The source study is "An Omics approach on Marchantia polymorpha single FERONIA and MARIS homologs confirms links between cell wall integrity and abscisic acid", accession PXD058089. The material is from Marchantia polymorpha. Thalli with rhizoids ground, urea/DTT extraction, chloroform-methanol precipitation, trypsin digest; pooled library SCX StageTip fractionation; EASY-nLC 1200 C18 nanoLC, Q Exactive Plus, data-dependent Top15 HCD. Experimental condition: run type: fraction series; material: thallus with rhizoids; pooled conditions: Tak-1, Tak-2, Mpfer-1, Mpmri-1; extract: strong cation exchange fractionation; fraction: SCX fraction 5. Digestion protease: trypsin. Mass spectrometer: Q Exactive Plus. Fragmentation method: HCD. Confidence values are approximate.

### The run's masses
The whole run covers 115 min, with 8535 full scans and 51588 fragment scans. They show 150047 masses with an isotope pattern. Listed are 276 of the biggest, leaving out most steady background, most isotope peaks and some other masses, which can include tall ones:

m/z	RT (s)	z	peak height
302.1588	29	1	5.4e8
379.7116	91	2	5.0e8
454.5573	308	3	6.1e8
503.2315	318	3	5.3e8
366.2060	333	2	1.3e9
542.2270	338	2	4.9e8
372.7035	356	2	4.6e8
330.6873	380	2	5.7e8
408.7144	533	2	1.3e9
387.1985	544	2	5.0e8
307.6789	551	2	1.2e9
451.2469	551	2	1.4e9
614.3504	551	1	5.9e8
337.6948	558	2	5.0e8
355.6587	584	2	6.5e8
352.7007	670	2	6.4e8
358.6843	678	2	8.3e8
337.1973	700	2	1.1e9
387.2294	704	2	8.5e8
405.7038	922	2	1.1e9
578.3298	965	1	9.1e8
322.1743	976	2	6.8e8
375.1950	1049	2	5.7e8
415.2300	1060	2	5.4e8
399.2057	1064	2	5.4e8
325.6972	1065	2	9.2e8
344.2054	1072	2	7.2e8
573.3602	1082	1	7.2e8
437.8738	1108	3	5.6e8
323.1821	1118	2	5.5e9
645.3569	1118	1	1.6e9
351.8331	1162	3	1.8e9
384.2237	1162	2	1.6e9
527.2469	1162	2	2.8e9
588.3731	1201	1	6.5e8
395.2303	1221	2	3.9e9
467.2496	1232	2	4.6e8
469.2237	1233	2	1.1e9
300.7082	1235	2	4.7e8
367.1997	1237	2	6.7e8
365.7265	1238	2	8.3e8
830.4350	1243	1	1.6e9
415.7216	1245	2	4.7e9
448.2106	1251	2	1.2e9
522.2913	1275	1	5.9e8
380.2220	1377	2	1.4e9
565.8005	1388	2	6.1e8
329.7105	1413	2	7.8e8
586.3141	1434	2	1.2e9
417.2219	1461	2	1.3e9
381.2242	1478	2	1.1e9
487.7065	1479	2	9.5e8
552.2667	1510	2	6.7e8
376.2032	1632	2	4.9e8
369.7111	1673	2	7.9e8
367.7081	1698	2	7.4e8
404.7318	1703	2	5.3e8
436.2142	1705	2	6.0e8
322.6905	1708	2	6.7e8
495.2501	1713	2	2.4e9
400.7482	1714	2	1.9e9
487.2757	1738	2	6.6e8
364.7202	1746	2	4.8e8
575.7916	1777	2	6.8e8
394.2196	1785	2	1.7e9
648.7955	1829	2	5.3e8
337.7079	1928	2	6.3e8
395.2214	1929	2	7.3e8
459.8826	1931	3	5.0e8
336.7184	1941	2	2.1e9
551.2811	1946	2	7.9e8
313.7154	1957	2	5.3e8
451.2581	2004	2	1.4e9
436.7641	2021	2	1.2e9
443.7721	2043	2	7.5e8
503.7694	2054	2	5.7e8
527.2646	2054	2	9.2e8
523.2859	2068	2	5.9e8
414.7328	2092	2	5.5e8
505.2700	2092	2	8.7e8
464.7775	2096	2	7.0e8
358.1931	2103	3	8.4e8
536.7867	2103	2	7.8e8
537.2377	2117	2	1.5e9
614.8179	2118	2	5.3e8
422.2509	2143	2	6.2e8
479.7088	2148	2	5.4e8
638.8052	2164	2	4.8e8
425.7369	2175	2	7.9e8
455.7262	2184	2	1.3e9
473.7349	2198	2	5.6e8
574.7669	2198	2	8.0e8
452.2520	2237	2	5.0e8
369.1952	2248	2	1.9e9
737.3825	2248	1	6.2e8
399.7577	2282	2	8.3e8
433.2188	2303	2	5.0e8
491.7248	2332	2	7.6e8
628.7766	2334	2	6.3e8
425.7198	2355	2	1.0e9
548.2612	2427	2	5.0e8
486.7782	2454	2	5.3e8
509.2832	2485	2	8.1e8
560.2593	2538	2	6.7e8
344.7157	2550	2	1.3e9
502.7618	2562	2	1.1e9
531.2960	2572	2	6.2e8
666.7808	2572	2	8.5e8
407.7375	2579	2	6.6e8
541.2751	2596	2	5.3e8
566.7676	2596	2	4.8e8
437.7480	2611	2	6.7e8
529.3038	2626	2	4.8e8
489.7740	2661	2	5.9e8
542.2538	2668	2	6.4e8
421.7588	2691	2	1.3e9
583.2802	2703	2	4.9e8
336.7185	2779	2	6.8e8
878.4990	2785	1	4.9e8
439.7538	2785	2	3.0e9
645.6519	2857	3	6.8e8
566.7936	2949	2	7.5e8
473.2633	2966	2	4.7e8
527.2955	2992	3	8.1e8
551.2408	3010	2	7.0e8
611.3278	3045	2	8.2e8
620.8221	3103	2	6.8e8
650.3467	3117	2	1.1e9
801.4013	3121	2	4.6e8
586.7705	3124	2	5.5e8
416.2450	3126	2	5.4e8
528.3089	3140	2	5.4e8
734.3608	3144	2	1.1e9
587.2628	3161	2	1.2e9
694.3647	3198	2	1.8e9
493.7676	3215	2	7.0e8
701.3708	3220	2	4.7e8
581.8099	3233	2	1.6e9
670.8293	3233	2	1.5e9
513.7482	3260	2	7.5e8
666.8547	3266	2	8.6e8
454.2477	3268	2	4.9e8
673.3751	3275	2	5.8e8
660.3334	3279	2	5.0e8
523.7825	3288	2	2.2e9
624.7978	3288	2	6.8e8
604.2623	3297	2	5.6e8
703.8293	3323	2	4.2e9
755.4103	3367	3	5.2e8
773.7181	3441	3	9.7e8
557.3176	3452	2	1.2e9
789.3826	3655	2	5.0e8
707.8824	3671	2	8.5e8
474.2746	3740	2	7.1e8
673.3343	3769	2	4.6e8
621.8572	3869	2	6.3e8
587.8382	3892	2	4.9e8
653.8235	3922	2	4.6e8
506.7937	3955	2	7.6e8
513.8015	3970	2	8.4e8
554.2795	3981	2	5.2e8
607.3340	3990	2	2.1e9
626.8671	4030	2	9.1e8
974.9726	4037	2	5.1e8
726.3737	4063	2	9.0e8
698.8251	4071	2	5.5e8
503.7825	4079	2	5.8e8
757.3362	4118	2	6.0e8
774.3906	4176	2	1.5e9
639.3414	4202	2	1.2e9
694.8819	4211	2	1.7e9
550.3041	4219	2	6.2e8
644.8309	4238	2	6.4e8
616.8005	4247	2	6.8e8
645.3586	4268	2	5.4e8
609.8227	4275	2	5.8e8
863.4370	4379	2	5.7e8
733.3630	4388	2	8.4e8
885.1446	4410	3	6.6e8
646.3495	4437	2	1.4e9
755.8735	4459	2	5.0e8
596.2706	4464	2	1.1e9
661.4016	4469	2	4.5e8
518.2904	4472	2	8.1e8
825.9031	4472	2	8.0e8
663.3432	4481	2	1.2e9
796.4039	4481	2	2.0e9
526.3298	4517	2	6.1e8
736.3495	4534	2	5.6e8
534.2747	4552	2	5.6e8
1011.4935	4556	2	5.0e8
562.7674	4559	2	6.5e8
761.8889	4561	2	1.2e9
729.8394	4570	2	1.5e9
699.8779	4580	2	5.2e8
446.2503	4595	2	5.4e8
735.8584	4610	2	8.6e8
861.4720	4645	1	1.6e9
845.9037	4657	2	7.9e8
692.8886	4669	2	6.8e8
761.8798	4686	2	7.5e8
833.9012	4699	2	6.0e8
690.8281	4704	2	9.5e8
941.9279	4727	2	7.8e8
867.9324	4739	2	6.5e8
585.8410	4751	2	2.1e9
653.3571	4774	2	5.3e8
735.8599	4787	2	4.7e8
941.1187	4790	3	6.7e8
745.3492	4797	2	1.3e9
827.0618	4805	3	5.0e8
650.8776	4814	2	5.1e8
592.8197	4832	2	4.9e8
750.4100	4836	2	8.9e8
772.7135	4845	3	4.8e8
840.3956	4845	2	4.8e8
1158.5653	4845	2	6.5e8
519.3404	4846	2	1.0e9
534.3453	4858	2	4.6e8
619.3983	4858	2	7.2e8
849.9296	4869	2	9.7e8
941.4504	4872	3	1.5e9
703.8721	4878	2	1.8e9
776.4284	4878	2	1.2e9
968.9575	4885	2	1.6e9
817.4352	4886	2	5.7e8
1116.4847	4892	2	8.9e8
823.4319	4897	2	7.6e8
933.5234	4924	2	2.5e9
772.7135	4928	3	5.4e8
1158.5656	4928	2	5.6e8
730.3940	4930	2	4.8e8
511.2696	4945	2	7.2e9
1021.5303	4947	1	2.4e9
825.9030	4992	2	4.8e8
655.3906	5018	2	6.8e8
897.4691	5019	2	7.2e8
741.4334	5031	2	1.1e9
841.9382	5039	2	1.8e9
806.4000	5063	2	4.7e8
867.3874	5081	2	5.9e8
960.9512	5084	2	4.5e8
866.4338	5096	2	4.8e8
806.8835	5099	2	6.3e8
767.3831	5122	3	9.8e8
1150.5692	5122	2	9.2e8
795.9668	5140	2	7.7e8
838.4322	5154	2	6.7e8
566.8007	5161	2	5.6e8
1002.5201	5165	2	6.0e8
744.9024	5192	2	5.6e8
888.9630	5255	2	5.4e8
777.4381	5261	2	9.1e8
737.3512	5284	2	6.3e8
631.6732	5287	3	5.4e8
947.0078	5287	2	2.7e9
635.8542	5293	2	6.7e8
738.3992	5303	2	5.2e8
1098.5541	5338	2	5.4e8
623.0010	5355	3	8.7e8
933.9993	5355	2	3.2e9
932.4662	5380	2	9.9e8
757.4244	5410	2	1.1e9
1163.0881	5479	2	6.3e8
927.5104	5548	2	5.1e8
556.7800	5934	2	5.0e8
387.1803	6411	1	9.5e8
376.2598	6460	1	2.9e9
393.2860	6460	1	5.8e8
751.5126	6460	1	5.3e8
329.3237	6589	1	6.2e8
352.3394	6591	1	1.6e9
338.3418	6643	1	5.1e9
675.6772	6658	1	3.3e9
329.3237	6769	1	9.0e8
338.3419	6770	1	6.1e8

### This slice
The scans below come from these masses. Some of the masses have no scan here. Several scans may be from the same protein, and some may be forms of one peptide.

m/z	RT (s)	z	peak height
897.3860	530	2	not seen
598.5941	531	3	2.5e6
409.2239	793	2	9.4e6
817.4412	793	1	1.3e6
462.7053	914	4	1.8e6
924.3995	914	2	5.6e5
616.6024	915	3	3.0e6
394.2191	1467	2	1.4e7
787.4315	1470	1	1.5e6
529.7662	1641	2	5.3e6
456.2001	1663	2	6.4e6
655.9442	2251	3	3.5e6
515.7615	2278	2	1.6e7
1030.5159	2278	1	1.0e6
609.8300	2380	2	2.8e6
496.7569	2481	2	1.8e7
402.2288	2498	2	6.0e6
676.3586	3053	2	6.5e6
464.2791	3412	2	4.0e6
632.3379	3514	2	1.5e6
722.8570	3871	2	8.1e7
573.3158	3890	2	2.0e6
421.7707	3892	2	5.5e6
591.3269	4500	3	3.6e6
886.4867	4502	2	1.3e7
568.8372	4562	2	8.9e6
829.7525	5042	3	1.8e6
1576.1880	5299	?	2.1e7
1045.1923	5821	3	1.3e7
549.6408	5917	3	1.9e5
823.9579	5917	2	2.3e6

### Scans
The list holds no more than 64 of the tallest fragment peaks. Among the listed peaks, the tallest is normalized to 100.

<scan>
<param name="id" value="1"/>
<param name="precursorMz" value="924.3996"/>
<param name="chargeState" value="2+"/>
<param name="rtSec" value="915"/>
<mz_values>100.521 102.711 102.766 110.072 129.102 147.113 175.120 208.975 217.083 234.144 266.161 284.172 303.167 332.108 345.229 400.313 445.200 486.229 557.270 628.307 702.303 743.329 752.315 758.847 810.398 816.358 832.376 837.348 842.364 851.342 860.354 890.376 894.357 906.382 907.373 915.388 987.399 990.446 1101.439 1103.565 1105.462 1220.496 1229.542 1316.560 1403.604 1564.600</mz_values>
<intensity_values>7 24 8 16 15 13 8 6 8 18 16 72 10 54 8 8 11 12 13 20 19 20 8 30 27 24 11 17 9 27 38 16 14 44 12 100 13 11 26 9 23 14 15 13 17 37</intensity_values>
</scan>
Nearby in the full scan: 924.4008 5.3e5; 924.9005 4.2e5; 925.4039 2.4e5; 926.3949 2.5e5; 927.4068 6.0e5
Match: SEDLSSKNEDDAASDHK
Certainty: 99%
Source protein: RRM domain-containing protein (AXG93_1593s1700, A0A176WNL9)
Interpreted peaks: 110.072 (imm. H), 129.102 (y1-H2O), 147.113 (y1), 217.083 (b2), 266.161 (y2-H2O), 284.172 (y2), 303.167 (internal-SSK), 332.108 (b3), 445.200 (b4), 486.229 (y4), 557.270 (y5), 628.307 (y6), 702.303 (y13 2+), 743.329 (y7), 758.847 (y14 2+), 816.358 (y15 2+), 851.342 (b16 2+), 915.388 (precursor-H2O 2+), 987.399 (y9), 990.446 (b9), 1101.439 (y10), 1105.462 (b10), 1220.496 (b11), 1229.542 (y11), 1316.560 (y12), 1403.604 (y13), 1564.600 (b15)

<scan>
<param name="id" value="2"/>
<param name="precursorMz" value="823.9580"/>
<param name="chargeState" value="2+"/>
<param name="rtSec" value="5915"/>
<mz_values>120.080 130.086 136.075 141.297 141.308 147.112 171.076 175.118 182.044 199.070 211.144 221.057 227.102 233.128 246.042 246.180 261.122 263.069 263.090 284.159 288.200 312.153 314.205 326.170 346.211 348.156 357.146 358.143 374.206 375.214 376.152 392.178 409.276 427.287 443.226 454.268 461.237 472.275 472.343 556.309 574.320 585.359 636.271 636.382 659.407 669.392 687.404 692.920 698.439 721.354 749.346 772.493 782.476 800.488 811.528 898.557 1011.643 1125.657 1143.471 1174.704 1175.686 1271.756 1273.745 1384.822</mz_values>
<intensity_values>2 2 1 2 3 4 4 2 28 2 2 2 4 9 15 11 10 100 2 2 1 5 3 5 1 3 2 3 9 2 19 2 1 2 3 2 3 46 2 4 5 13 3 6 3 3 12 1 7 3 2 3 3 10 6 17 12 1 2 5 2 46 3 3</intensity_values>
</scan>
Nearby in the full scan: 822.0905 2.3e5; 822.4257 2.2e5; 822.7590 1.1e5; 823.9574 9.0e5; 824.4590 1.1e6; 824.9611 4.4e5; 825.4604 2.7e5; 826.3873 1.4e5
Match: DM[Oxidation]LPYLSLLLPEVK
Certainty: 99%
Source protein: TOG domain-containing protein (Mp_6g12110, A0AAF6BR48)
Interpreted peaks: 130.086 (y1-NH3), 136.075 (imm. Y), 147.112 (y1), 199.070 (b2-CH4SO), 211.144 (internal-LP), 227.102 (internal-PE), 233.128 (internal-PY-CO), 246.180 (y2), 261.122 (internal-PY), 263.069 (b2), 312.153 (b3-CH4SO), 314.205 (internal-LSL), 326.170 (internal-PEV), 348.156 (a3), 358.143 (b3-H2O), 374.206 (internal-LPY), 376.152 (b3), 427.287 (internal-LSLL), 454.268 (y4-H2O), 461.237 (internal-PYLS), 472.275 (y4), 574.320 (internal-PYLSL), 585.359 (y5), 636.271 (b5), 636.382 (y11 2+), 687.404 (internal-PYLSLL), 692.920 (y12 2+), 698.439 (y6), 721.354 (a6), 749.346 (b6), 811.528 (y7), 898.557 (y8), 1011.643 (y9), 1174.704 (y10), 1271.756 (y11)

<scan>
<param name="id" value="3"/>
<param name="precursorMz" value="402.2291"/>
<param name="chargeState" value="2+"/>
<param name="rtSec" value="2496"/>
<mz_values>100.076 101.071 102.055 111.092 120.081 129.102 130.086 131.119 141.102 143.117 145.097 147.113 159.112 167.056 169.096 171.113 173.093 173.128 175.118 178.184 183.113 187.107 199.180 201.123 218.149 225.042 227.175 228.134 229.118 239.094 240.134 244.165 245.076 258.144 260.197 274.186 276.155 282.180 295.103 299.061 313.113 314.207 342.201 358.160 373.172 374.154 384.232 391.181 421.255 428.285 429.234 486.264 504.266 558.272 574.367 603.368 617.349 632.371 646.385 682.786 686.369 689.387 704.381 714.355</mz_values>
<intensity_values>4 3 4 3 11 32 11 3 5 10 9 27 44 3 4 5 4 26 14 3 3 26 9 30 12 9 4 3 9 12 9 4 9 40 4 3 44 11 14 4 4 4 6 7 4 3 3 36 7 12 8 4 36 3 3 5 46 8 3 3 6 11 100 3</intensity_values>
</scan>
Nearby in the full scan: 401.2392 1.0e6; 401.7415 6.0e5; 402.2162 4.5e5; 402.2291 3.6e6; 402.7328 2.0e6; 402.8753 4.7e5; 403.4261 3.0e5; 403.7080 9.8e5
Match: VSLLDEK
Certainty: 99%
Source protein: RRM domain-containing protein (AXG93_1593s1700, A0A176WNL9)
Interpreted peaks: 102.055 (imm. E), 129.102 (y1-H2O), 130.086 (y1-NH3), 147.113 (y1), 159.112 (a2), 169.096 (b2-H2O), 173.128 (internal-SL-CO), 183.113 (internal-SL-H2O), 187.107 (b2), 199.180 (internal-LL-CO), 201.123 (internal-SL), 227.175 (internal-LL), 229.118 (internal-LD), 245.076 (internal-DE), 258.144 (y2-H2O), 276.155 (y2), 282.180 (b3-H2O), 314.207 (internal-SLL), 342.201 (internal-LLD), 358.160 (internal-LDE), 373.172 (y3-H2O), 374.154 (y3-NH3), 391.181 (y3), 429.234 (internal-SLLD), 504.266 (y4), 617.349 (y5), 686.369 (y6-H2O), 704.381 (y6)

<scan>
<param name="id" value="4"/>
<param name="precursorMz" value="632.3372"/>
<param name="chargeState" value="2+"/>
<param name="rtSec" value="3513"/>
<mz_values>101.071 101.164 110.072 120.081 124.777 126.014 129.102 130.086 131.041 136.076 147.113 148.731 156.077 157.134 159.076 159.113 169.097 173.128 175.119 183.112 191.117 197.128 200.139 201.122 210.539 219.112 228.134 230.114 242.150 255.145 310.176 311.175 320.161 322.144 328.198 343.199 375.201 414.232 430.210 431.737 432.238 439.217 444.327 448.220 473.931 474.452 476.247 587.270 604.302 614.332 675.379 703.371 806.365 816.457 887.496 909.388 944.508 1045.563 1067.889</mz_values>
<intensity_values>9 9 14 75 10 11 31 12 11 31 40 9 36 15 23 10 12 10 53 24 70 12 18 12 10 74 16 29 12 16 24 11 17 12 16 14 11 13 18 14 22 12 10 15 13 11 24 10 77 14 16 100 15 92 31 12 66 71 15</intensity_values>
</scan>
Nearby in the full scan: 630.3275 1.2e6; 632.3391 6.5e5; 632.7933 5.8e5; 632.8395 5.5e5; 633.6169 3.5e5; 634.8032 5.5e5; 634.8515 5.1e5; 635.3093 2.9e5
Match: AFTGALVQTAER
Certainty: 99%
Source protein: TOG domain-containing protein (Mp_6g12110, A0AAF6BR48)
Interpreted peaks: 101.071 (imm. Q), 120.081 (imm. F), 159.076 (internal-TG), 175.119 (y1), 191.117 (a2), 200.139 (internal-VQ-CO), 219.112 (b2), 228.134 (internal-VQ), 230.114 (internal-QT), 242.150 (internal-GAL), 320.161 (b3), 343.199 (internal-TGAL), 375.201 (y3), 430.210 (b5-H2O), 448.220 (b5), 476.247 (y4), 587.270 (y5-NH3), 604.302 (y5), 703.371 (y6), 816.457 (y7), 887.496 (y8), 944.508 (y9), 1045.563 (y10)

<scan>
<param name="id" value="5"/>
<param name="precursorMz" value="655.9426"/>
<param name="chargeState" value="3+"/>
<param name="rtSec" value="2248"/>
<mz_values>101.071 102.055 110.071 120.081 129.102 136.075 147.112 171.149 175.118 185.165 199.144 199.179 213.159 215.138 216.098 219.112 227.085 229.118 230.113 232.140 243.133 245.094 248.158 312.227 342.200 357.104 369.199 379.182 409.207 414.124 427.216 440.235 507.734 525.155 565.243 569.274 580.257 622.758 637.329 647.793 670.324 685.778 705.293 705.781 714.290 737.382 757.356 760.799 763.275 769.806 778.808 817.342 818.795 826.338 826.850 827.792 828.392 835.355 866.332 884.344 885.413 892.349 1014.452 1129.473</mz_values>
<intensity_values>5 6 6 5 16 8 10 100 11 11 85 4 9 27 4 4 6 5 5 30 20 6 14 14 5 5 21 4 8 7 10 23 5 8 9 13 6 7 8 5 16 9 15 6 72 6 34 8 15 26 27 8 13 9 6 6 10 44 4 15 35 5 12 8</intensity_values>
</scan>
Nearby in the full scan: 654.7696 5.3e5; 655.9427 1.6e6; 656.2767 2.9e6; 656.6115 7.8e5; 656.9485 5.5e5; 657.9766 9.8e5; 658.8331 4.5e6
Match: VVLEGGS[Phospho]DDEGASTEAHGR
Certainty: 95%
Source protein: TOG domain-containing protein (Mp_6g12110, A0AAF6BR48)
Interpreted peaks: 102.055 (imm. E), 110.071 (imm. H), 171.149 (a2), 175.118 (y1), 185.165 (internal-VL-CO), 199.144 (b2), 213.159 (internal-VL), 215.138 (internal-LE-CO), 216.098 (internal-GAS), 232.140 (y2), 243.133 (internal-LE), 312.227 (b3), 342.200 (internal-VLE), 369.199 (y3), 379.182 (y7 2+), 440.235 (y4), 507.734 (y10 2+), 565.243 (y11 2+), 569.274 (y5), 622.758 (y12 2+), 670.324 (y6), 685.778 (y14-H3PO4 2+), 714.290 (y15-H3PO4 2+), 757.356 (y7), 763.275 (y15 2+), 778.808 (y16-H3PO4 2+), 818.795 (y16-H2O 2+), 827.792 (y16 2+), 828.392 (y8), 835.355 (y17-H3PO4 2+), 884.344 (y17 2+), 885.413 (y9), 1014.452 (y10), 1129.473 (y11)

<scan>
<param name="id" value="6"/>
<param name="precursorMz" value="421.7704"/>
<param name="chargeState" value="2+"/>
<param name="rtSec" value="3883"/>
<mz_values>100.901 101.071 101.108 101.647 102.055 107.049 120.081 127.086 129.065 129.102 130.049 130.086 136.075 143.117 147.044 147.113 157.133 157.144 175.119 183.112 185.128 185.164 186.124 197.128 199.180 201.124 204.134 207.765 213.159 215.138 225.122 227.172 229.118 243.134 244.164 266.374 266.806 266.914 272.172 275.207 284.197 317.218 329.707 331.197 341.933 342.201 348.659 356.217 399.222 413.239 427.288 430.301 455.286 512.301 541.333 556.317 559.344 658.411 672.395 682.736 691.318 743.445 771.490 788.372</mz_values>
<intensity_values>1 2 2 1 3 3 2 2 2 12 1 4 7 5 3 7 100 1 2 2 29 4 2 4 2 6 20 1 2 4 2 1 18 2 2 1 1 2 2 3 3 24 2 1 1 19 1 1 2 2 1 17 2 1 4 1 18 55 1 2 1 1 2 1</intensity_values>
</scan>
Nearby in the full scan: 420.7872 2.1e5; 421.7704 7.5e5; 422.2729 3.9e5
Match: AIVEILGK
Certainty: 99%
Source protein: TOG domain-containing protein (Mp_6g12110, A0AAF6BR48)
Interpreted peaks: 101.108 (imm. K), 102.055 (imm. E), 129.102 (y1-H2O), 130.086 (y1-NH3), 147.113 (y1), 157.133 (a2), 185.128 (b2), 185.164 (internal-IV-CO), 186.124 (y2-H2O), 201.124 (internal-VE-CO), 204.134 (y2), 213.159 (internal-IV), 215.138 (internal-EI-CO), 225.122 (internal-EI-H2O), 229.118 (internal-VE), 243.134 (internal-EI), 284.197 (b3), 317.218 (y3), 329.707 (y6 2+), 342.201 (internal-IVE), 356.217 (internal-EIL), 413.239 (b4), 430.301 (y4), 455.286 (internal-IVEI), 541.333 (y5-H2O), 559.344 (y5), 658.411 (y6), 771.490 (y7)

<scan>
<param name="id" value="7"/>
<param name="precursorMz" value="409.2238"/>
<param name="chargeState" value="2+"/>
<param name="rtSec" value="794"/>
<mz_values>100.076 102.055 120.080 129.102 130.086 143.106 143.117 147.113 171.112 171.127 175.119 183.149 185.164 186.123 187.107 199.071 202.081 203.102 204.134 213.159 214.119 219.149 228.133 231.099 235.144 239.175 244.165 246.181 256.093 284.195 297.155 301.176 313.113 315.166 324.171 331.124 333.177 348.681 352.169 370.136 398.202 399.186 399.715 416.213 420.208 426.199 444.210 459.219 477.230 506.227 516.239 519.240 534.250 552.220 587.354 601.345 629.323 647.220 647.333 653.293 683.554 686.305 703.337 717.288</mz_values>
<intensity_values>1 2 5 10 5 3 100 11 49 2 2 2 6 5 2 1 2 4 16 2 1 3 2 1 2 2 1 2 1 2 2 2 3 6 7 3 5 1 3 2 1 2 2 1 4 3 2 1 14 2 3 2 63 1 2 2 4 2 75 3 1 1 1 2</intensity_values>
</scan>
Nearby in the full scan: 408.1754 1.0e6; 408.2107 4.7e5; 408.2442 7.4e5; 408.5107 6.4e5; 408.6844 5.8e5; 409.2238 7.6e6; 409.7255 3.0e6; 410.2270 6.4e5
Match: AVLGGSEGK
Certainty: 99%
Source protein: TOG domain-containing protein (Mp_6g12110, A0AAF6BR48)
Interpreted peaks: 102.055 (imm. E), 129.102 (y1-H2O), 130.086 (y1-NH3), 143.117 (a2), 147.113 (y1), 171.112 (b2), 185.164 (internal-VL-CO), 186.123 (y2-H2O), 187.107 (y2-NH3), 202.081 (internal-GGS), 204.134 (y2), 213.159 (internal-VL), 228.133 (internal-LGG), 284.195 (b3), 315.166 (y3-H2O), 324.171 (y7 2+), 331.124 (internal-GGSE), 333.177 (y3), 420.208 (y4), 459.219 (y5-H2O), 477.230 (y5), 516.239 (y6-H2O), 534.250 (y6), 629.323 (y7-H2O), 647.333 (y7)

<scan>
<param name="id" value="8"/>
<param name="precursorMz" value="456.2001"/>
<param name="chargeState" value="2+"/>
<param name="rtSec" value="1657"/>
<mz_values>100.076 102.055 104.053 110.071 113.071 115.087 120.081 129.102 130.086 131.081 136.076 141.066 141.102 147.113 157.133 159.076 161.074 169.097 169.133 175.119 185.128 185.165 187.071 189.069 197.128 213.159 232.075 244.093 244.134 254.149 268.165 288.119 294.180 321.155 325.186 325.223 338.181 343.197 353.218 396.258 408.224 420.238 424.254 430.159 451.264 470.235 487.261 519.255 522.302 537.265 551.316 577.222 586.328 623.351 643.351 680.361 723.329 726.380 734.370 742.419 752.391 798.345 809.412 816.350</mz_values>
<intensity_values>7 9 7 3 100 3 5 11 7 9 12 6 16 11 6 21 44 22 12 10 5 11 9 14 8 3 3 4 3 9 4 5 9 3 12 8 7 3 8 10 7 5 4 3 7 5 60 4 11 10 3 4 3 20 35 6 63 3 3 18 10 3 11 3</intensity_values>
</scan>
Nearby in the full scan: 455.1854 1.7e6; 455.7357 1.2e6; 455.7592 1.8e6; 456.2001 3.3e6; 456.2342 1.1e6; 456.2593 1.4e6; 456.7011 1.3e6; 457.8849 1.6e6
Match: GMGEENFK
Certainty: 99%
Source protein: TOG domain-containing protein (Mp_6g12110, A0AAF6BR48)
Interpreted peaks: 102.055 (imm. E), 104.053 (imm. M), 120.081 (imm. F), 129.102 (y1-H2O), 130.086 (y1-NH3), 147.113 (y1), 161.074 (a2), 189.069 (b2), 294.180 (y2), 408.224 (y3), 430.159 (internal-GEEN), 519.255 (y4-H2O), 537.265 (y4), 723.329 (y6)

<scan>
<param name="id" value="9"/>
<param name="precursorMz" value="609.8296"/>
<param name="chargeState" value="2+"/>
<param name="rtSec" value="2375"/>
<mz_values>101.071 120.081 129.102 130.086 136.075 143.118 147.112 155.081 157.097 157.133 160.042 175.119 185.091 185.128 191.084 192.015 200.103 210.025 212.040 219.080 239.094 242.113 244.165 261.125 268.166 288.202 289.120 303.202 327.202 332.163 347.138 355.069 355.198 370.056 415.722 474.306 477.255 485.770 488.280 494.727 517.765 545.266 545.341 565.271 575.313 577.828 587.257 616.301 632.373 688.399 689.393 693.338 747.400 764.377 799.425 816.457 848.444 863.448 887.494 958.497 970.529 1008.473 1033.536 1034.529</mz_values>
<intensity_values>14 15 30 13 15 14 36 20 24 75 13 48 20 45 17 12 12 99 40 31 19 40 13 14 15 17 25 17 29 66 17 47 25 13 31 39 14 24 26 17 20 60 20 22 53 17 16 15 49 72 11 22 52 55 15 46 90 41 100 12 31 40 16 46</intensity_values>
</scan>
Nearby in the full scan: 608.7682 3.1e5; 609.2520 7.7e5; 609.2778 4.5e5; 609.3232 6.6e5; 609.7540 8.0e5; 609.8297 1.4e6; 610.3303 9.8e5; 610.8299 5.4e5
Match: AIM[Oxidation]AQLSGQGVK
Certainty: 99%
Source protein: TOG domain-containing protein (Mp_6g12110, A0AAF6BR48)
Interpreted peaks: 101.071 (imm. Q), 129.102 (y1-H2O), 130.086 (y1-NH3), 147.112 (y1), 157.133 (a2), 185.128 (b2), 268.166 (b3-CH4SO), 303.202 (y3), 332.163 (b3), 347.138 (internal-M[Oxidation]AQ), 485.770 (y10-CH4SO 2+), 488.280 (y5), 517.765 (y10 2+), 575.313 (y6), 577.828 (precursor-CH4SO 2+), 688.399 (y7), 799.425 (y8-NH3), 816.457 (y8), 887.494 (y9), 970.529 (y10-CH4SO), 1034.529 (y10)

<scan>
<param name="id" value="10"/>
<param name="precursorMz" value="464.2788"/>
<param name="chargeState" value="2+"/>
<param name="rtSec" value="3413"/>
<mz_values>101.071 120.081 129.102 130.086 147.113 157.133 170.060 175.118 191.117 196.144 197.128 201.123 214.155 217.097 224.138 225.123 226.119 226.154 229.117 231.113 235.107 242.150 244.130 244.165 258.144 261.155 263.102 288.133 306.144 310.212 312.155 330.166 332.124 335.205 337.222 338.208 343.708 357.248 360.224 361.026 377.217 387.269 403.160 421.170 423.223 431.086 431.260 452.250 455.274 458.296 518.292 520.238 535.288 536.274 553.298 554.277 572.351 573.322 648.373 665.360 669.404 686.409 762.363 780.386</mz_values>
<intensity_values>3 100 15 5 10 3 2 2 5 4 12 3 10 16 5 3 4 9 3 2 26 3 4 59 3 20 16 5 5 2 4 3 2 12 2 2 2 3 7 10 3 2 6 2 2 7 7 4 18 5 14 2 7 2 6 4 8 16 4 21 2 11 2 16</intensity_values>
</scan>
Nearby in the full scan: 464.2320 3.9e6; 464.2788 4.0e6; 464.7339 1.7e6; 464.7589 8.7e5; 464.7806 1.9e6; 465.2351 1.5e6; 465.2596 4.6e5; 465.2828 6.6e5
Match: QLIDTIPK
Certainty: 99%
Source protein: RRM domain-containing protein (AXG93_1593s1700, A0A176WNL9)
Interpreted peaks: 101.071 (a1), 129.102 (y1-H2O), 130.086 (y1-NH3), 147.113 (y1), 214.155 (a2), 224.138 (b2-H2O), 225.123 (b2-NH3), 226.154 (y2-H2O), 242.150 (b2), 244.165 (y2), 312.155 (internal-IDT-H2O), 330.166 (internal-IDT), 337.222 (b3-H2O), 338.208 (b3-NH3), 343.708 (y6 2+), 357.248 (y3), 452.250 (b4-H2O), 455.274 (precursor-H2O 2+), 458.296 (y4), 553.298 (b5-H2O), 554.277 (b5-NH3), 573.322 (y5), 686.409 (y6)
Probable co-eluting peptide: FDFSAVNK, charge 2, m/z 464.23; its peaks: 261.155 (y2), 263.102 (b2), 360.224 (y3), 431.260 (y4), 518.292 (y5), 665.360 (y6), 780.386 (y7)

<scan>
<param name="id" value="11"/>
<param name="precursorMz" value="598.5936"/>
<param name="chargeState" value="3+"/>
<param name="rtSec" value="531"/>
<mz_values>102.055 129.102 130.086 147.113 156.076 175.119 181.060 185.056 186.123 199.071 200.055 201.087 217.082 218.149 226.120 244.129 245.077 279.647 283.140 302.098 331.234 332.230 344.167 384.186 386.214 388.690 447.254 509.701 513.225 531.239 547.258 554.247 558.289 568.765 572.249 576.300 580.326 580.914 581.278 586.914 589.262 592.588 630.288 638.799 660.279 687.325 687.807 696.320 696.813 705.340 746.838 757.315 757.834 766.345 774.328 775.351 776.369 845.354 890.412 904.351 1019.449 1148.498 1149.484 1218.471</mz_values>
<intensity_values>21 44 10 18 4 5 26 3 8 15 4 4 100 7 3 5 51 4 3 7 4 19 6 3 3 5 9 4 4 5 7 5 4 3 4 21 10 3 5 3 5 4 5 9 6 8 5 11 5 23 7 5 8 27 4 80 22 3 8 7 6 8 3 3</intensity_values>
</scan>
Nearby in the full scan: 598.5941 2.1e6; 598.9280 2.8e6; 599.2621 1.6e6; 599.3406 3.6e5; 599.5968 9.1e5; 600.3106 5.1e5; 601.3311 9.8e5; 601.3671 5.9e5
Match: DEGTDKEENAEEDGKK
Certainty: 99%
Source protein: RRM domain-containing protein (AXG93_1593s1700, A0A176WNL9)
Interpreted peaks: 102.055 (imm. E), 129.102 (y1-H2O), 130.086 (y1-NH3), 147.113 (y1), 186.123 (internal-GK), 201.087 (internal-AE), 217.082 (a2), 244.129 (internal-DK), 245.077 (b2), 279.647 (y5-H2O 2+), 302.098 (b3), 332.230 (y3), 344.167 (y6-H2O 2+), 388.690 (y7 2+), 447.254 (y4), 509.701 (b9 2+), 558.289 (y5-H2O), 576.300 (y5), 592.588 (precursor-H2O 3+), 630.288 (y11-NH3 2+), 638.799 (y11 2+), 687.325 (y6-H2O), 687.807 (y12-NH3 2+), 696.320 (y12 2+), 705.340 (y6), 746.838 (y13 2+), 766.345 (y14-H2O 2+), 775.351 (y14 2+), 776.369 (y7), 890.412 (y8), 904.351 (b8), 1019.449 (y9), 1148.498 (y10), 1218.471 (b11)

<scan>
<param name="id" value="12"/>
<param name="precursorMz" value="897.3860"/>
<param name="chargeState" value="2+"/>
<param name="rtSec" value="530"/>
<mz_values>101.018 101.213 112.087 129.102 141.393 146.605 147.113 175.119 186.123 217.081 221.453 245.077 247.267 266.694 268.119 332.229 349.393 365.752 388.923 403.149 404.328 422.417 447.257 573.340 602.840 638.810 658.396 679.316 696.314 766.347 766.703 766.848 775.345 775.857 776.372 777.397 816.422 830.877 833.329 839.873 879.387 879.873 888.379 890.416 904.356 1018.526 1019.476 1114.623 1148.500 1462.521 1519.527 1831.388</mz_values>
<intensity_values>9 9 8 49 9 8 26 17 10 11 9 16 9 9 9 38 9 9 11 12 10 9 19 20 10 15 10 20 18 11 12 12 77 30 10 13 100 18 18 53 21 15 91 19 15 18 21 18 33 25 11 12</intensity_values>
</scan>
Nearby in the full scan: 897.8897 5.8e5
The same neutral mass as scan 11, in a different charge state and at about the same time. Shared peaks include that scan's y3, y4, y7, y8, y10, y11 2+, y12 2+ and y14 2+.
Match: DEGTDKEENAEEDGKK
Certainty: 99%
Source protein: RRM domain-containing protein (AXG93_1593s1700, A0A176WNL9)
Interpreted peaks: 129.102 (y1-H2O), 147.113 (y1), 186.123 (internal-GK), 217.081 (a2), 245.077 (b2), 332.229 (y3), 403.149 (b4), 447.257 (y4), 638.810 (y11 2+), 696.314 (y12 2+), 766.347 (y14-H2O 2+), 766.848 (y14-NH3 2+), 775.345 (y14 2+), 776.372 (y7), 830.877 (y15-H2O 2+), 839.873 (y15 2+), 888.379 (precursor-H2O 2+), 890.416 (y8), 904.356 (b8), 1019.476 (y9), 1148.500 (y10), 1462.521 (b13)

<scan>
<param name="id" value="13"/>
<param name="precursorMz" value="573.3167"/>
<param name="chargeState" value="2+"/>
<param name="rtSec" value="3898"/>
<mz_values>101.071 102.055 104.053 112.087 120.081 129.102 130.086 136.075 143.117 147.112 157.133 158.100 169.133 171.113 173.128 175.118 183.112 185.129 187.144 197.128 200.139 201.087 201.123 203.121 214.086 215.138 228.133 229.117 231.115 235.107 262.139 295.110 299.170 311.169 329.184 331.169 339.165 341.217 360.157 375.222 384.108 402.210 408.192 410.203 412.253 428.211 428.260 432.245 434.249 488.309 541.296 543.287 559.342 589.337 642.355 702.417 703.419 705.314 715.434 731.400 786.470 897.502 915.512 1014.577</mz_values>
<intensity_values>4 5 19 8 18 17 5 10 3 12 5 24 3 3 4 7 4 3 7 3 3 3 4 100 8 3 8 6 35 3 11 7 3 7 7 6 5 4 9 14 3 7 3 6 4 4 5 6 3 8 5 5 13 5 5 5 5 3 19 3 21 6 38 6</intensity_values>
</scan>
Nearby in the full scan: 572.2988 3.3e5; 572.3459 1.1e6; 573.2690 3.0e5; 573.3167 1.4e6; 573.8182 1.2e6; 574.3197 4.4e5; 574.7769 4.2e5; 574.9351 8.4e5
Match: MVEAGVAIIDK
Certainty: 99%
Source protein: TOG domain-containing protein (Mp_6g12110, A0AAF6BR48)
Interpreted peaks: 102.055 (imm. E), 104.053 (imm. M), 129.102 (y1-H2O), 130.086 (y1-NH3), 143.117 (internal-VA-CO), 147.112 (y1), 157.133 (internal-AI-CO), 171.113 (internal-VA), 185.129 (internal-AI), 201.087 (internal-EA), 201.123 (internal-VE-CO), 203.121 (a2), 228.133 (internal-AGV), 229.117 (internal-VE), 231.115 (b2), 262.139 (y2), 299.170 (internal-AGVA), 341.217 (internal-GVAI), 360.157 (b3), 375.222 (y3), 488.309 (y4), 559.342 (y5), 715.434 (y7), 786.470 (y8), 897.502 (y9-H2O), 915.512 (y9), 1014.577 (y10)

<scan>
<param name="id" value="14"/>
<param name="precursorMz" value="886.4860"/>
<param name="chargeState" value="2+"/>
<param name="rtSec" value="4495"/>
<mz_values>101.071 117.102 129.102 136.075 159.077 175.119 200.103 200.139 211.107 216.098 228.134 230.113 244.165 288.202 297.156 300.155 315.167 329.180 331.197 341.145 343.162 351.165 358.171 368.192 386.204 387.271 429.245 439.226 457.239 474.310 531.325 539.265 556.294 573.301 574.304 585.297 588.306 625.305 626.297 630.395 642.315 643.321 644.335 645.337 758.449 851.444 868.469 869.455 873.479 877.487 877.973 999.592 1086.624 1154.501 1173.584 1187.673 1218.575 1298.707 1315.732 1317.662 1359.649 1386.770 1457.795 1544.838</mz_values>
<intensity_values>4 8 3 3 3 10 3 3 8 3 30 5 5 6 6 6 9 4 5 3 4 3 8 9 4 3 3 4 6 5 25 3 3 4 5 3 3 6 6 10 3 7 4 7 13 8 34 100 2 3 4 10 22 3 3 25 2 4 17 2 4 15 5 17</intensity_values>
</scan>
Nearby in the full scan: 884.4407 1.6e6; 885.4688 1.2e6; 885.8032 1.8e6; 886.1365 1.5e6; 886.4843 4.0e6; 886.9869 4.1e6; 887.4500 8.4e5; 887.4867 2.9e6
Match: VQSAAQTSLQQVGSVIR
Certainty: 99%
Source protein: TOG domain-containing protein (Mp_6g12110, A0AAF6BR48)
Interpreted peaks: 101.071 (imm. Q), 159.077 (internal-SA), 175.119 (y1), 200.103 (internal-AQ), 200.139 (a2), 211.107 (b2-NH3), 216.098 (internal-QS), 228.134 (b2), 230.113 (internal-QT), 288.202 (y2), 297.156 (b3-H2O), 315.167 (b3), 329.180 (internal-SLQ), 358.171 (internal-QSAA), 368.192 (b4-H2O), 386.204 (b4), 387.271 (y3), 429.245 (a5), 439.226 (b5-H2O), 457.239 (b5), 531.325 (y5), 585.297 (b6), 630.395 (y6), 758.449 (y7), 877.487 (precursor-H2O 2+), 877.973 (precursor-NH3 2+), 999.592 (y9), 1086.624 (y10), 1187.673 (y11), 1298.707 (y12-NH3), 1315.732 (y12), 1386.770 (y13), 1457.795 (y14), 1544.838 (y15)

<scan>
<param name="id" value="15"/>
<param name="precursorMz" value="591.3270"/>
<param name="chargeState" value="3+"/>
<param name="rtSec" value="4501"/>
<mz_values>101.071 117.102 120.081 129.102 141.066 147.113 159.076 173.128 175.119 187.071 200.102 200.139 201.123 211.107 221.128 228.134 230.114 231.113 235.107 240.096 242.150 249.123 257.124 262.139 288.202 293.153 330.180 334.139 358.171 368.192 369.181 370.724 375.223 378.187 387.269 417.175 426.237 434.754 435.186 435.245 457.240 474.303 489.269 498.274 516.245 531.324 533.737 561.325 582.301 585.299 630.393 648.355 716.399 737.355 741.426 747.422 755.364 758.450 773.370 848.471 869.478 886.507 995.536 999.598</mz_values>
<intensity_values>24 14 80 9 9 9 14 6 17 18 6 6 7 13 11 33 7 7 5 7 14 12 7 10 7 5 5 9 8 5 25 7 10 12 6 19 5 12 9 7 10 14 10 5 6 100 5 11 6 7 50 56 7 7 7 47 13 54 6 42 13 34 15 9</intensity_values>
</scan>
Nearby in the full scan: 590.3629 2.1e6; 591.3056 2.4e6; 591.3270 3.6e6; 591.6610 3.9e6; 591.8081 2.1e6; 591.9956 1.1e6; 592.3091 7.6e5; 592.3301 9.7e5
The same neutral mass as scan 14, in a different charge state and at about the same time. Recurring here: that scan's b6, y1, y2, y3, y5, y6, y7 and y9.
Match: VQSAAQTSLQQVGSVIR
Certainty: 99%
Source protein: TOG domain-containing protein (Mp_6g12110, A0AAF6BR48)
Interpreted peaks: 101.071 (imm. Q), 141.066 (internal-SA-H2O), 159.076 (internal-SA), 173.128 (internal-SL-CO), 175.119 (y1), 200.102 (internal-AQ), 200.139 (a2), 201.123 (internal-SL), 211.107 (b2-NH3), 228.134 (b2), 230.114 (internal-QT), 242.150 (internal-LQ), 257.124 (internal-QQ), 288.202 (y2), 358.171 (internal-QSAA), 368.192 (b4-H2O), 370.724 (y7-H2O 2+), 387.269 (y3), 434.754 (y8-H2O 2+), 435.245 (y8-NH3 2+), 457.240 (b5), 474.303 (y4), 531.324 (y5), 585.299 (b6), 630.393 (y6), 741.426 (y7-NH3), 755.364 (b8-H2O), 758.450 (y7), 773.370 (b8), 869.478 (y8-NH3), 886.507 (y8), 999.598 (y9)
Probable co-eluting peptide: ADFTVSSVLDK, charge 2, m/z 591.31; its peaks: 147.113 (y1), 187.071 (b2), 262.139 (y2), 334.139 (b3), 375.223 (y3), 435.186 (b4), 561.325 (y5), 648.355 (y6), 747.422 (y7), 848.471 (y8), 995.536 (y9)

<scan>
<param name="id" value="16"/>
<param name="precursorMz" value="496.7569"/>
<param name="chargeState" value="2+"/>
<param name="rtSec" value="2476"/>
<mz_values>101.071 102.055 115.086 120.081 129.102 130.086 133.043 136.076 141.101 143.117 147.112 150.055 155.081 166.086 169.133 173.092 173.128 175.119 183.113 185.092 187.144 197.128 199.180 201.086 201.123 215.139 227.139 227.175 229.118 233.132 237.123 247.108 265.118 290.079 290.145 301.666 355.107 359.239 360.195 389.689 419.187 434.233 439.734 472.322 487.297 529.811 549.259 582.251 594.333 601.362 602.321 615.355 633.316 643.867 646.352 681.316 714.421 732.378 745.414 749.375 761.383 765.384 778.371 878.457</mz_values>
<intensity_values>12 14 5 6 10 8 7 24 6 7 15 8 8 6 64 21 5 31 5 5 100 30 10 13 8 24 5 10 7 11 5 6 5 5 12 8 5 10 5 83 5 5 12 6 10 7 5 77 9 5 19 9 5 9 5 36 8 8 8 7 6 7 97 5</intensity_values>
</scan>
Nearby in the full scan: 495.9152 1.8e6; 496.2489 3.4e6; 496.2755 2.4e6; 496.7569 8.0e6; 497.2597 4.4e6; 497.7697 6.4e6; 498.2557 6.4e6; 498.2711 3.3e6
Match: TLPVYEDR
Certainty: 99%
Source protein: TOG domain-containing protein (Mp_6g12110, A0AAF6BR48)
Interpreted peaks: 102.055 (imm. E), 136.076 (imm. Y), 175.119 (y1), 187.144 (a2), 197.128 (b2-H2O), 215.139 (b2), 290.145 (y2), 389.689 (y6 2+), 419.187 (y3), 582.251 (y4), 681.316 (y5), 778.371 (y6)

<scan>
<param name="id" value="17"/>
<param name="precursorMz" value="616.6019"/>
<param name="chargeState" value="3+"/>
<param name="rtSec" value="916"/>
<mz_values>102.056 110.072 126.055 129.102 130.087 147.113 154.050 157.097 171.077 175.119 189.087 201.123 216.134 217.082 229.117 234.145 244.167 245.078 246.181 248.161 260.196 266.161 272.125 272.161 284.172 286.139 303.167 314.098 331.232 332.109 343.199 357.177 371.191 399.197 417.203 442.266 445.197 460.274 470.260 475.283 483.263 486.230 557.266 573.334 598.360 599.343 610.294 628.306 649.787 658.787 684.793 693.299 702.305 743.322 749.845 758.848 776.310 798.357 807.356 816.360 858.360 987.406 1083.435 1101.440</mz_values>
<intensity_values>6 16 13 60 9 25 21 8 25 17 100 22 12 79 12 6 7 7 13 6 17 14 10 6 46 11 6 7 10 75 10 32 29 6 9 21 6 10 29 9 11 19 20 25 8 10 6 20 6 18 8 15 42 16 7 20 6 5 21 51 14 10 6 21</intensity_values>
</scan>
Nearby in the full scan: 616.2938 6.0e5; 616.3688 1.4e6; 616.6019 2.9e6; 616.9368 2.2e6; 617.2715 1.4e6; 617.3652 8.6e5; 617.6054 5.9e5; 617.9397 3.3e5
The same neutral mass as scan 1, in a different charge state and at about the same time. Shared peaks include scan 1's y5, y6, y7, y9, y10, y13 2+, y14 2+ and y15 2+.
Match: SEDLSSKNEDDAASDHK
Certainty: 99%
Source protein: RRM domain-containing protein (AXG93_1593s1700, A0A176WNL9)
Interpreted peaks: 102.056 (imm. E), 110.072 (imm. H), 129.102 (y1-H2O), 130.087 (y1-NH3), 147.113 (y1), 189.087 (a2), 201.123 (internal-LS), 216.134 (internal-SK), 217.082 (b2), 229.117 (internal-DL), 245.078 (internal-ED), 266.161 (y2-H2O), 284.172 (y2), 303.167 (internal-SSK), 314.098 (b3-H2O), 332.109 (b3), 399.197 (y3), 445.197 (b4), 486.230 (y4), 557.266 (y5), 610.294 (y6-H2O), 628.306 (y6), 649.787 (y12-H2O 2+), 658.787 (y12 2+), 693.299 (y13-H2O 2+), 702.305 (y13 2+), 743.322 (y7), 749.845 (y14-H2O 2+), 758.848 (y14 2+), 807.356 (y15-H2O 2+), 816.360 (y15 2+), 858.360 (y8), 987.406 (y9), 1083.435 (y10-H2O), 1101.440 (y10)

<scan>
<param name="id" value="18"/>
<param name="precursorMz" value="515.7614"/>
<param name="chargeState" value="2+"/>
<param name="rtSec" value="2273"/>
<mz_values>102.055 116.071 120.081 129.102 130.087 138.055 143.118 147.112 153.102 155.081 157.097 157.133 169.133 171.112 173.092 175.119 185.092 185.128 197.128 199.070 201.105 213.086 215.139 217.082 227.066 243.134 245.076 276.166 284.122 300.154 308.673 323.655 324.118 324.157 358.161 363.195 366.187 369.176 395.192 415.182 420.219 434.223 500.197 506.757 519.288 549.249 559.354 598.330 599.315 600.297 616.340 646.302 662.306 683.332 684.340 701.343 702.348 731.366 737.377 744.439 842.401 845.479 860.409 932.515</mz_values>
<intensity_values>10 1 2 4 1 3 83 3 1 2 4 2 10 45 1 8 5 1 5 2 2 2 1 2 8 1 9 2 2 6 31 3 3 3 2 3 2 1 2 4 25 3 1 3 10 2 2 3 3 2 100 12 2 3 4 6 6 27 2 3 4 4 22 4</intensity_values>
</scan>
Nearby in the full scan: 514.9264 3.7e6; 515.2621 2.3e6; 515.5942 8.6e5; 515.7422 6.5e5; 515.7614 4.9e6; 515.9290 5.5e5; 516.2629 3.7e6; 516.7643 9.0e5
Match: GLEDPVGSTR
Certainty: 99%
Source protein: TOG domain-containing protein (Mp_6g12110, A0AAF6BR48)
Interpreted peaks: 102.055 (imm. E), 129.102 (internal-VG-CO), 143.118 (a2), 153.102 (b2-H2O), 157.097 (internal-VG), 169.133 (internal-PV-CO), 171.112 (b2), 175.119 (y1), 185.092 (internal-DP-CO), 197.128 (internal-PV), 213.086 (internal-DP), 215.139 (internal-LE-CO), 217.082 (internal-ED-CO), 227.066 (internal-ED-H2O), 243.134 (internal-LE), 245.076 (internal-ED), 276.166 (y2), 300.154 (b3), 308.673 (y6 2+), 358.161 (internal-LED), 363.195 (y3), 366.187 (y7 2+), 369.176 (internal-DPVG), 415.182 (b4), 420.219 (y4), 506.757 (precursor-H2O 2+), 519.288 (y5), 598.330 (y6-H2O), 599.315 (y6-NH3), 616.340 (y6), 731.366 (y7), 842.401 (y8-H2O), 860.409 (y8)
Probable co-eluting peptide: KLDAGDTPVPDASEK, charge 3, m/z 514.93; its peaks: 147.112 (y1), 434.223 (y4), 549.249 (y5), 600.297 (b6), 646.302 (y6), 701.343 (b7)

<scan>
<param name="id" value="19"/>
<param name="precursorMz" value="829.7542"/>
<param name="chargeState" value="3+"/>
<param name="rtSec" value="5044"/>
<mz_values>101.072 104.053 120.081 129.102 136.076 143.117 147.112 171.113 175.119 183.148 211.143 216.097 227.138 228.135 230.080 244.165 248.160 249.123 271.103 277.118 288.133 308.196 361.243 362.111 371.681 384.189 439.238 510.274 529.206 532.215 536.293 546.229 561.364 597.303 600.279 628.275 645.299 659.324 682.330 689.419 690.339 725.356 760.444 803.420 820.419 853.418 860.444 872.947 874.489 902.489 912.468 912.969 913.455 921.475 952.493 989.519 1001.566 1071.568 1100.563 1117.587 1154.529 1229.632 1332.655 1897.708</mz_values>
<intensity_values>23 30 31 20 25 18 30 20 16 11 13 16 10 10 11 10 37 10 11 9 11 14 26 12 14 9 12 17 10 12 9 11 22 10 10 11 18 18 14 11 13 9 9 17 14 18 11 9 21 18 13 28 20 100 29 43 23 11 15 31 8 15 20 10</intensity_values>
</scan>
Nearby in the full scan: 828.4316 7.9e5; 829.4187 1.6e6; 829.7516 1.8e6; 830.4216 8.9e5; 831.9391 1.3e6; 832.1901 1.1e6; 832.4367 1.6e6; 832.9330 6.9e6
Match: AVSNC[Carbamidomethyl]LPPLMASQQDNAQSLLTK selected as M+1
Certainty: 99%
Source protein: TOG domain-containing protein (Mp_6g12110, A0AAF6BR48)
Interpreted peaks: 101.072 (imm. Q), 104.053 (imm. M), 129.102 (y1-H2O), 143.117 (a2), 147.112 (y1), 171.113 (b2), 183.148 (internal-LP-CO), 211.143 (internal-LP), 216.097 (internal-SQ), 248.160 (y2), 308.196 (internal-LPP), 361.243 (y3), 362.111 (internal-SNC[Carbamidomethyl]), 439.238 (internal-PPLM), 510.274 (internal-PPLMA), 532.215 (b5), 561.364 (y5), 597.303 (internal-PPLMAS), 628.275 (b6-NH3), 645.299 (b6), 689.419 (y6), 760.444 (y7), 872.947 (y16 2+), 874.489 (y8), 912.468 (y17-H2O 2+), 912.969 (y17-NH3 2+), 921.475 (y17 2+), 952.493 (b9), 989.519 (y9), 1100.563 (y10-NH3), 1117.587 (y10), 1332.655 (y12)

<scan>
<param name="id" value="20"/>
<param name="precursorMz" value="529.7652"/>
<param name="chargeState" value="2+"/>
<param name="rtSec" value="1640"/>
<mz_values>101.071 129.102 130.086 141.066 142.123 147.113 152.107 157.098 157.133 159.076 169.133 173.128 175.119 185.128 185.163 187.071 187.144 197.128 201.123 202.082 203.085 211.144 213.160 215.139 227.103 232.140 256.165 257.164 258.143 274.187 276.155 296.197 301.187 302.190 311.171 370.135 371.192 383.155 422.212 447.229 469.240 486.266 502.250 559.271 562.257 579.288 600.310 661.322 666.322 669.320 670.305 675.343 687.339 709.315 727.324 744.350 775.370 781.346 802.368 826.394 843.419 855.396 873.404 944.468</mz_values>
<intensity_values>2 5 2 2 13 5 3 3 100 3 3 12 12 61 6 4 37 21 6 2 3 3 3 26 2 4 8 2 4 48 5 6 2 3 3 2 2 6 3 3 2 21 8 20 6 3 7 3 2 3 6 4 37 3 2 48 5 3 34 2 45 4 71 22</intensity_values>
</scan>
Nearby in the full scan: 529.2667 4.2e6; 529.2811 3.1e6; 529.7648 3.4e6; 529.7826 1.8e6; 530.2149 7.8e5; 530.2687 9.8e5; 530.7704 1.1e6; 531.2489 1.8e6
Match: ALADSNPDVR selected as M+1
Certainty: 90%
Source protein: TOG domain-containing protein (Mp_6g12110, A0AAF6BR48)
Interpreted peaks: 157.133 (a2), 159.076 (internal-AD-CO), 175.119 (y1), 185.128 (b2), 187.071 (internal-AD), 202.082 (internal-SN), 256.165 (b3), 274.187 (y2), 371.192 (b4), 469.240 (y4-NH3), 486.266 (y4), 600.310 (y5), 669.320 (b7), 687.339 (y6), 802.368 (y7), 855.396 (y8-H2O), 873.404 (y8)

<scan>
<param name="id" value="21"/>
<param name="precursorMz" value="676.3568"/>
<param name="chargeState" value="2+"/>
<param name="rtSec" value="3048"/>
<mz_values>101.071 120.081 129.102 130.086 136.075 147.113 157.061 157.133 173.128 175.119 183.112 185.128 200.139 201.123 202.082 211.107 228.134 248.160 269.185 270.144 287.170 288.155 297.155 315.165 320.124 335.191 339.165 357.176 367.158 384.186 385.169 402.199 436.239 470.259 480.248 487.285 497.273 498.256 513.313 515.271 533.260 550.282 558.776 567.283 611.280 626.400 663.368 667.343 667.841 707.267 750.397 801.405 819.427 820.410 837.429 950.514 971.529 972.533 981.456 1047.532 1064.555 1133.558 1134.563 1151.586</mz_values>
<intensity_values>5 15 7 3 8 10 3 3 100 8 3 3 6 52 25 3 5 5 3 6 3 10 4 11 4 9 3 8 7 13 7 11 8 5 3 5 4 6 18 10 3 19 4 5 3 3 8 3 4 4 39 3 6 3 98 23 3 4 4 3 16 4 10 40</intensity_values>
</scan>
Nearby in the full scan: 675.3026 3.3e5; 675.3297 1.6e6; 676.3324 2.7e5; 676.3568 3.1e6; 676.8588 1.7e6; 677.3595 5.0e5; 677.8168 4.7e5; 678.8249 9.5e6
Match: SLSNLSSINTSTK
Certainty: 99%
Source protein: RRM domain-containing protein (AXG93_1593s1700, A0A176WNL9)
Interpreted peaks: 129.102 (y1-H2O), 130.086 (y1-NH3), 147.113 (y1), 173.128 (a2), 183.112 (b2-H2O), 200.139 (internal-NL-CO), 201.123 (b2), 202.082 (internal-SN), 228.134 (internal-NL), 248.160 (y2), 270.144 (b3-H2O), 288.155 (b3), 297.155 (internal-LSN-H2O), 315.165 (internal-LSN), 335.191 (y3), 384.186 (b4-H2O), 385.169 (b4-NH3), 402.199 (b4), 436.239 (y4), 497.273 (b5-H2O), 498.256 (b5-NH3), 533.260 (y5-NH3), 550.282 (y5), 663.368 (y6), 667.841 (precursor-NH3 2+), 750.397 (y7), 820.410 (y8-NH3), 837.429 (y8), 950.514 (y9), 1047.532 (y10-NH3), 1064.555 (y10), 1134.563 (y11-NH3), 1151.586 (y11)

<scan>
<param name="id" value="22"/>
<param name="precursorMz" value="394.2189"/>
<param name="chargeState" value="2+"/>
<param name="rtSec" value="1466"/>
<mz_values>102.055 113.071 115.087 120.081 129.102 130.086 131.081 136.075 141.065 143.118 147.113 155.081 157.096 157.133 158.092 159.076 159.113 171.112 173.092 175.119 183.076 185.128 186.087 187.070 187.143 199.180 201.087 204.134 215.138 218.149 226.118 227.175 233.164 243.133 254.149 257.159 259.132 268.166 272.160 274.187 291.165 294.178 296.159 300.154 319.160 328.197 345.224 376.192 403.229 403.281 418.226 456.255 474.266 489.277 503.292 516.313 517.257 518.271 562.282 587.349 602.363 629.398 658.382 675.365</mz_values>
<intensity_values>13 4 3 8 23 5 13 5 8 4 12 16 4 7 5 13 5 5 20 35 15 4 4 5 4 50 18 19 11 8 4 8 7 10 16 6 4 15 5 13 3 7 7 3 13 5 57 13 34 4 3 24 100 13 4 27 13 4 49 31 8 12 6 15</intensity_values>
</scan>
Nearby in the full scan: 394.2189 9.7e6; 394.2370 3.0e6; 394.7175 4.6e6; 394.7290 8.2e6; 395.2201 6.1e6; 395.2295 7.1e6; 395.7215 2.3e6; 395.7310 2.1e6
Match: EAIEAVR
Certainty: 98%
Source protein: TOG domain-containing protein (Mp_6g12110, A0AAF6BR48)
Interpreted peaks: 102.055 (a1), 143.118 (internal-AV-CO), 157.133 (internal-AI-CO), 158.092 (y1-NH3), 171.112 (internal-AV), 173.092 (a2), 175.119 (y1), 183.076 (b2-H2O), 185.128 (internal-AI), 201.087 (b2), 215.138 (internal-IE-CO), 243.133 (internal-IE), 257.159 (y2-NH3), 274.187 (y2), 294.178 (y5 2+), 296.159 (b3-H2O), 328.197 (y3-NH3), 345.224 (y3), 456.255 (y4-H2O), 474.266 (y4), 587.349 (y5), 658.382 (y6)
Probable co-eluting peptide: ADLINSR, charge 2, m/z 394.72; its peaks: 187.070 (b2), 300.154 (b3), 376.192 (y3), 489.277 (y4), 602.363 (y5)

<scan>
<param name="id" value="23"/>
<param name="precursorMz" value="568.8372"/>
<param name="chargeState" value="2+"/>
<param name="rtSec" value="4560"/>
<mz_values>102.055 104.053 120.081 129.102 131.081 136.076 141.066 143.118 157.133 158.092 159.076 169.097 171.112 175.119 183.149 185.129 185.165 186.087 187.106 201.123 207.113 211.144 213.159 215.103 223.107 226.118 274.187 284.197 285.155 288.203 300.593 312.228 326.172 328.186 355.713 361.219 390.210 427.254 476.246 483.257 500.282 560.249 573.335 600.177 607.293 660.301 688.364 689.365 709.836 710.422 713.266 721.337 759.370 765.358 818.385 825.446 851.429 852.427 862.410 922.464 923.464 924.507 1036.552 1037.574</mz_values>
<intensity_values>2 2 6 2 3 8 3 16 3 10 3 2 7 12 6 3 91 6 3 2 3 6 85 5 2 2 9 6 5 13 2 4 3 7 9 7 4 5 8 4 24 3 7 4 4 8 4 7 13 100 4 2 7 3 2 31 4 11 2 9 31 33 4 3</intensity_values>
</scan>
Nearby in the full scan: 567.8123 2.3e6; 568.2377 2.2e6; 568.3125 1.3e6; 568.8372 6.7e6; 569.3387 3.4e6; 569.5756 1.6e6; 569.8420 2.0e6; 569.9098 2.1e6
Match: VLVDPIPEVR
Certainty: 99%
Source protein: TOG domain-containing protein (Mp_6g12110, A0AAF6BR48)
Interpreted peaks: 102.055 (imm. E), 158.092 (y1-NH3), 175.119 (y1), 183.149 (internal-PI-CO), 185.165 (a2), 187.106 (internal-VD-CO), 211.144 (internal-PI), 213.159 (b2), 215.103 (internal-VD), 274.187 (y2), 312.228 (b3), 326.172 (internal-DPI), 328.186 (internal-LVD), 355.713 (y6 2+), 427.254 (b4), 483.257 (y4-NH3), 500.282 (y4), 710.422 (y6), 825.446 (y7), 924.507 (y8)
Probable co-eluting peptide: VLAYDGLDLR, charge 2, m/z 567.81; its peaks: 284.197 (b3), 288.203 (y2), 573.335 (y5), 688.364 (y6), 851.429 (y7), 922.464 (y8)

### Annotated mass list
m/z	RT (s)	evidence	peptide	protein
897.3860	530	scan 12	DEGTDKEENAEEDGKK	RRM domain-containing protein (A0A176WNL9)
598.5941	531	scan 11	DEGTDKEENAEEDGKK	RRM domain-containing protein (A0A176WNL9)
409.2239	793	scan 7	AVLGGSEGK	TOG domain-containing protein (A0AAF6BR48)
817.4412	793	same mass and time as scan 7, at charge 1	AVLGGSEGK	TOG domain-containing protein (A0AAF6BR48)
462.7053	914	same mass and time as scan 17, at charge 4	SEDLSSKNEDDAASDHK	RRM domain-containing protein (A0A176WNL9)
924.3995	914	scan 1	SEDLSSKNEDDAASDHK	RRM domain-containing protein (A0A176WNL9)
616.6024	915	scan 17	SEDLSSKNEDDAASDHK	RRM domain-containing protein (A0A176WNL9)
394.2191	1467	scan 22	EAIEAVR	TOG domain-containing protein (A0AAF6BR48)
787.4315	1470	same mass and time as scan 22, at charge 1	EAIEAVR	TOG domain-containing protein (A0AAF6BR48)
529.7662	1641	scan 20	ALADSNPDVR selected as M+1	TOG domain-containing protein (A0AAF6BR48)
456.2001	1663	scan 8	GMGEENFK	TOG domain-containing protein (A0AAF6BR48)
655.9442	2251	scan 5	VVLEGGS[Phospho]DDEGASTEAHGR	TOG domain-containing protein (A0AAF6BR48)
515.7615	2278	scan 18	GLEDPVGSTR	TOG domain-containing protein (A0AAF6BR48)
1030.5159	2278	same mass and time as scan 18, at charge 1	GLEDPVGSTR	TOG domain-containing protein (A0AAF6BR48)
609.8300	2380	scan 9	AIM[Oxidation]AQLSGQGVK	TOG domain-containing protein (A0AAF6BR48)
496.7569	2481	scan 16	TLPVYEDR	TOG domain-containing protein (A0AAF6BR48)
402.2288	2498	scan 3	VSLLDEK	RRM domain-containing protein (A0A176WNL9)
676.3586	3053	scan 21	SLSNLSSINTSTK	RRM domain-containing protein (A0A176WNL9)
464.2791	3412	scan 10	QLIDTIPK	RRM domain-containing protein (A0A176WNL9)
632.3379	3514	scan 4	AFTGALVQTAER	TOG domain-containing protein (A0AAF6BR48)
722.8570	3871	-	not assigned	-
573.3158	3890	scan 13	MVEAGVAIIDK	TOG domain-containing protein (A0AAF6BR48)
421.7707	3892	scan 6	AIVEILGK	TOG domain-containing protein (A0AAF6BR48)
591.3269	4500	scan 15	VQSAAQTSLQQVGSVIR	TOG domain-containing protein (A0AAF6BR48)
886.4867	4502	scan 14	VQSAAQTSLQQVGSVIR	TOG domain-containing protein (A0AAF6BR48)
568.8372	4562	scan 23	VLVDPIPEVR	TOG domain-containing protein (A0AAF6BR48)
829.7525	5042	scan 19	AVSNC[Carbamidomethyl]LPPLMASQQDNAQSLLTK selected as M+1	TOG domain-containing protein (A0AAF6BR48)
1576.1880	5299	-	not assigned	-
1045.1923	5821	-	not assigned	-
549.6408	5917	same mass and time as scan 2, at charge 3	DM[Oxidation]LPYLSLLLPEVK	TOG domain-containing protein (A0AAF6BR48)
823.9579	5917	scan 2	DM[Oxidation]LPYLSLLLPEVK	TOG domain-containing protein (A0AAF6BR48)

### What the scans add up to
- Scans 1, 3, 10, 11, 12, 17 and 21: 5 peptides of RRM domain-containing protein (AXG93_1593s1700, A0A176WNL9). These scans cover residues 407-422, 490-506, 629-635, 841-853 and 937-944 of its 1045 residues.
- Scans 2, 4, 5, 6, 7, 8, 9, 13, 14, 15, 16, 18, 19, 20, 22 and 23: 15 peptides of TOG domain-containing protein (Mp_6g12110, A0AAF6BR48). These scans cover residues 56-63, 85-96, 306-312, 333-341, 1230-1239, 1242-1252, 1325-1347, 1452-1463, 1521-1537, 1618-1631, 1633-1642, 1655-1662, 1819-1845 and 1937-1946 of its 2631 residues.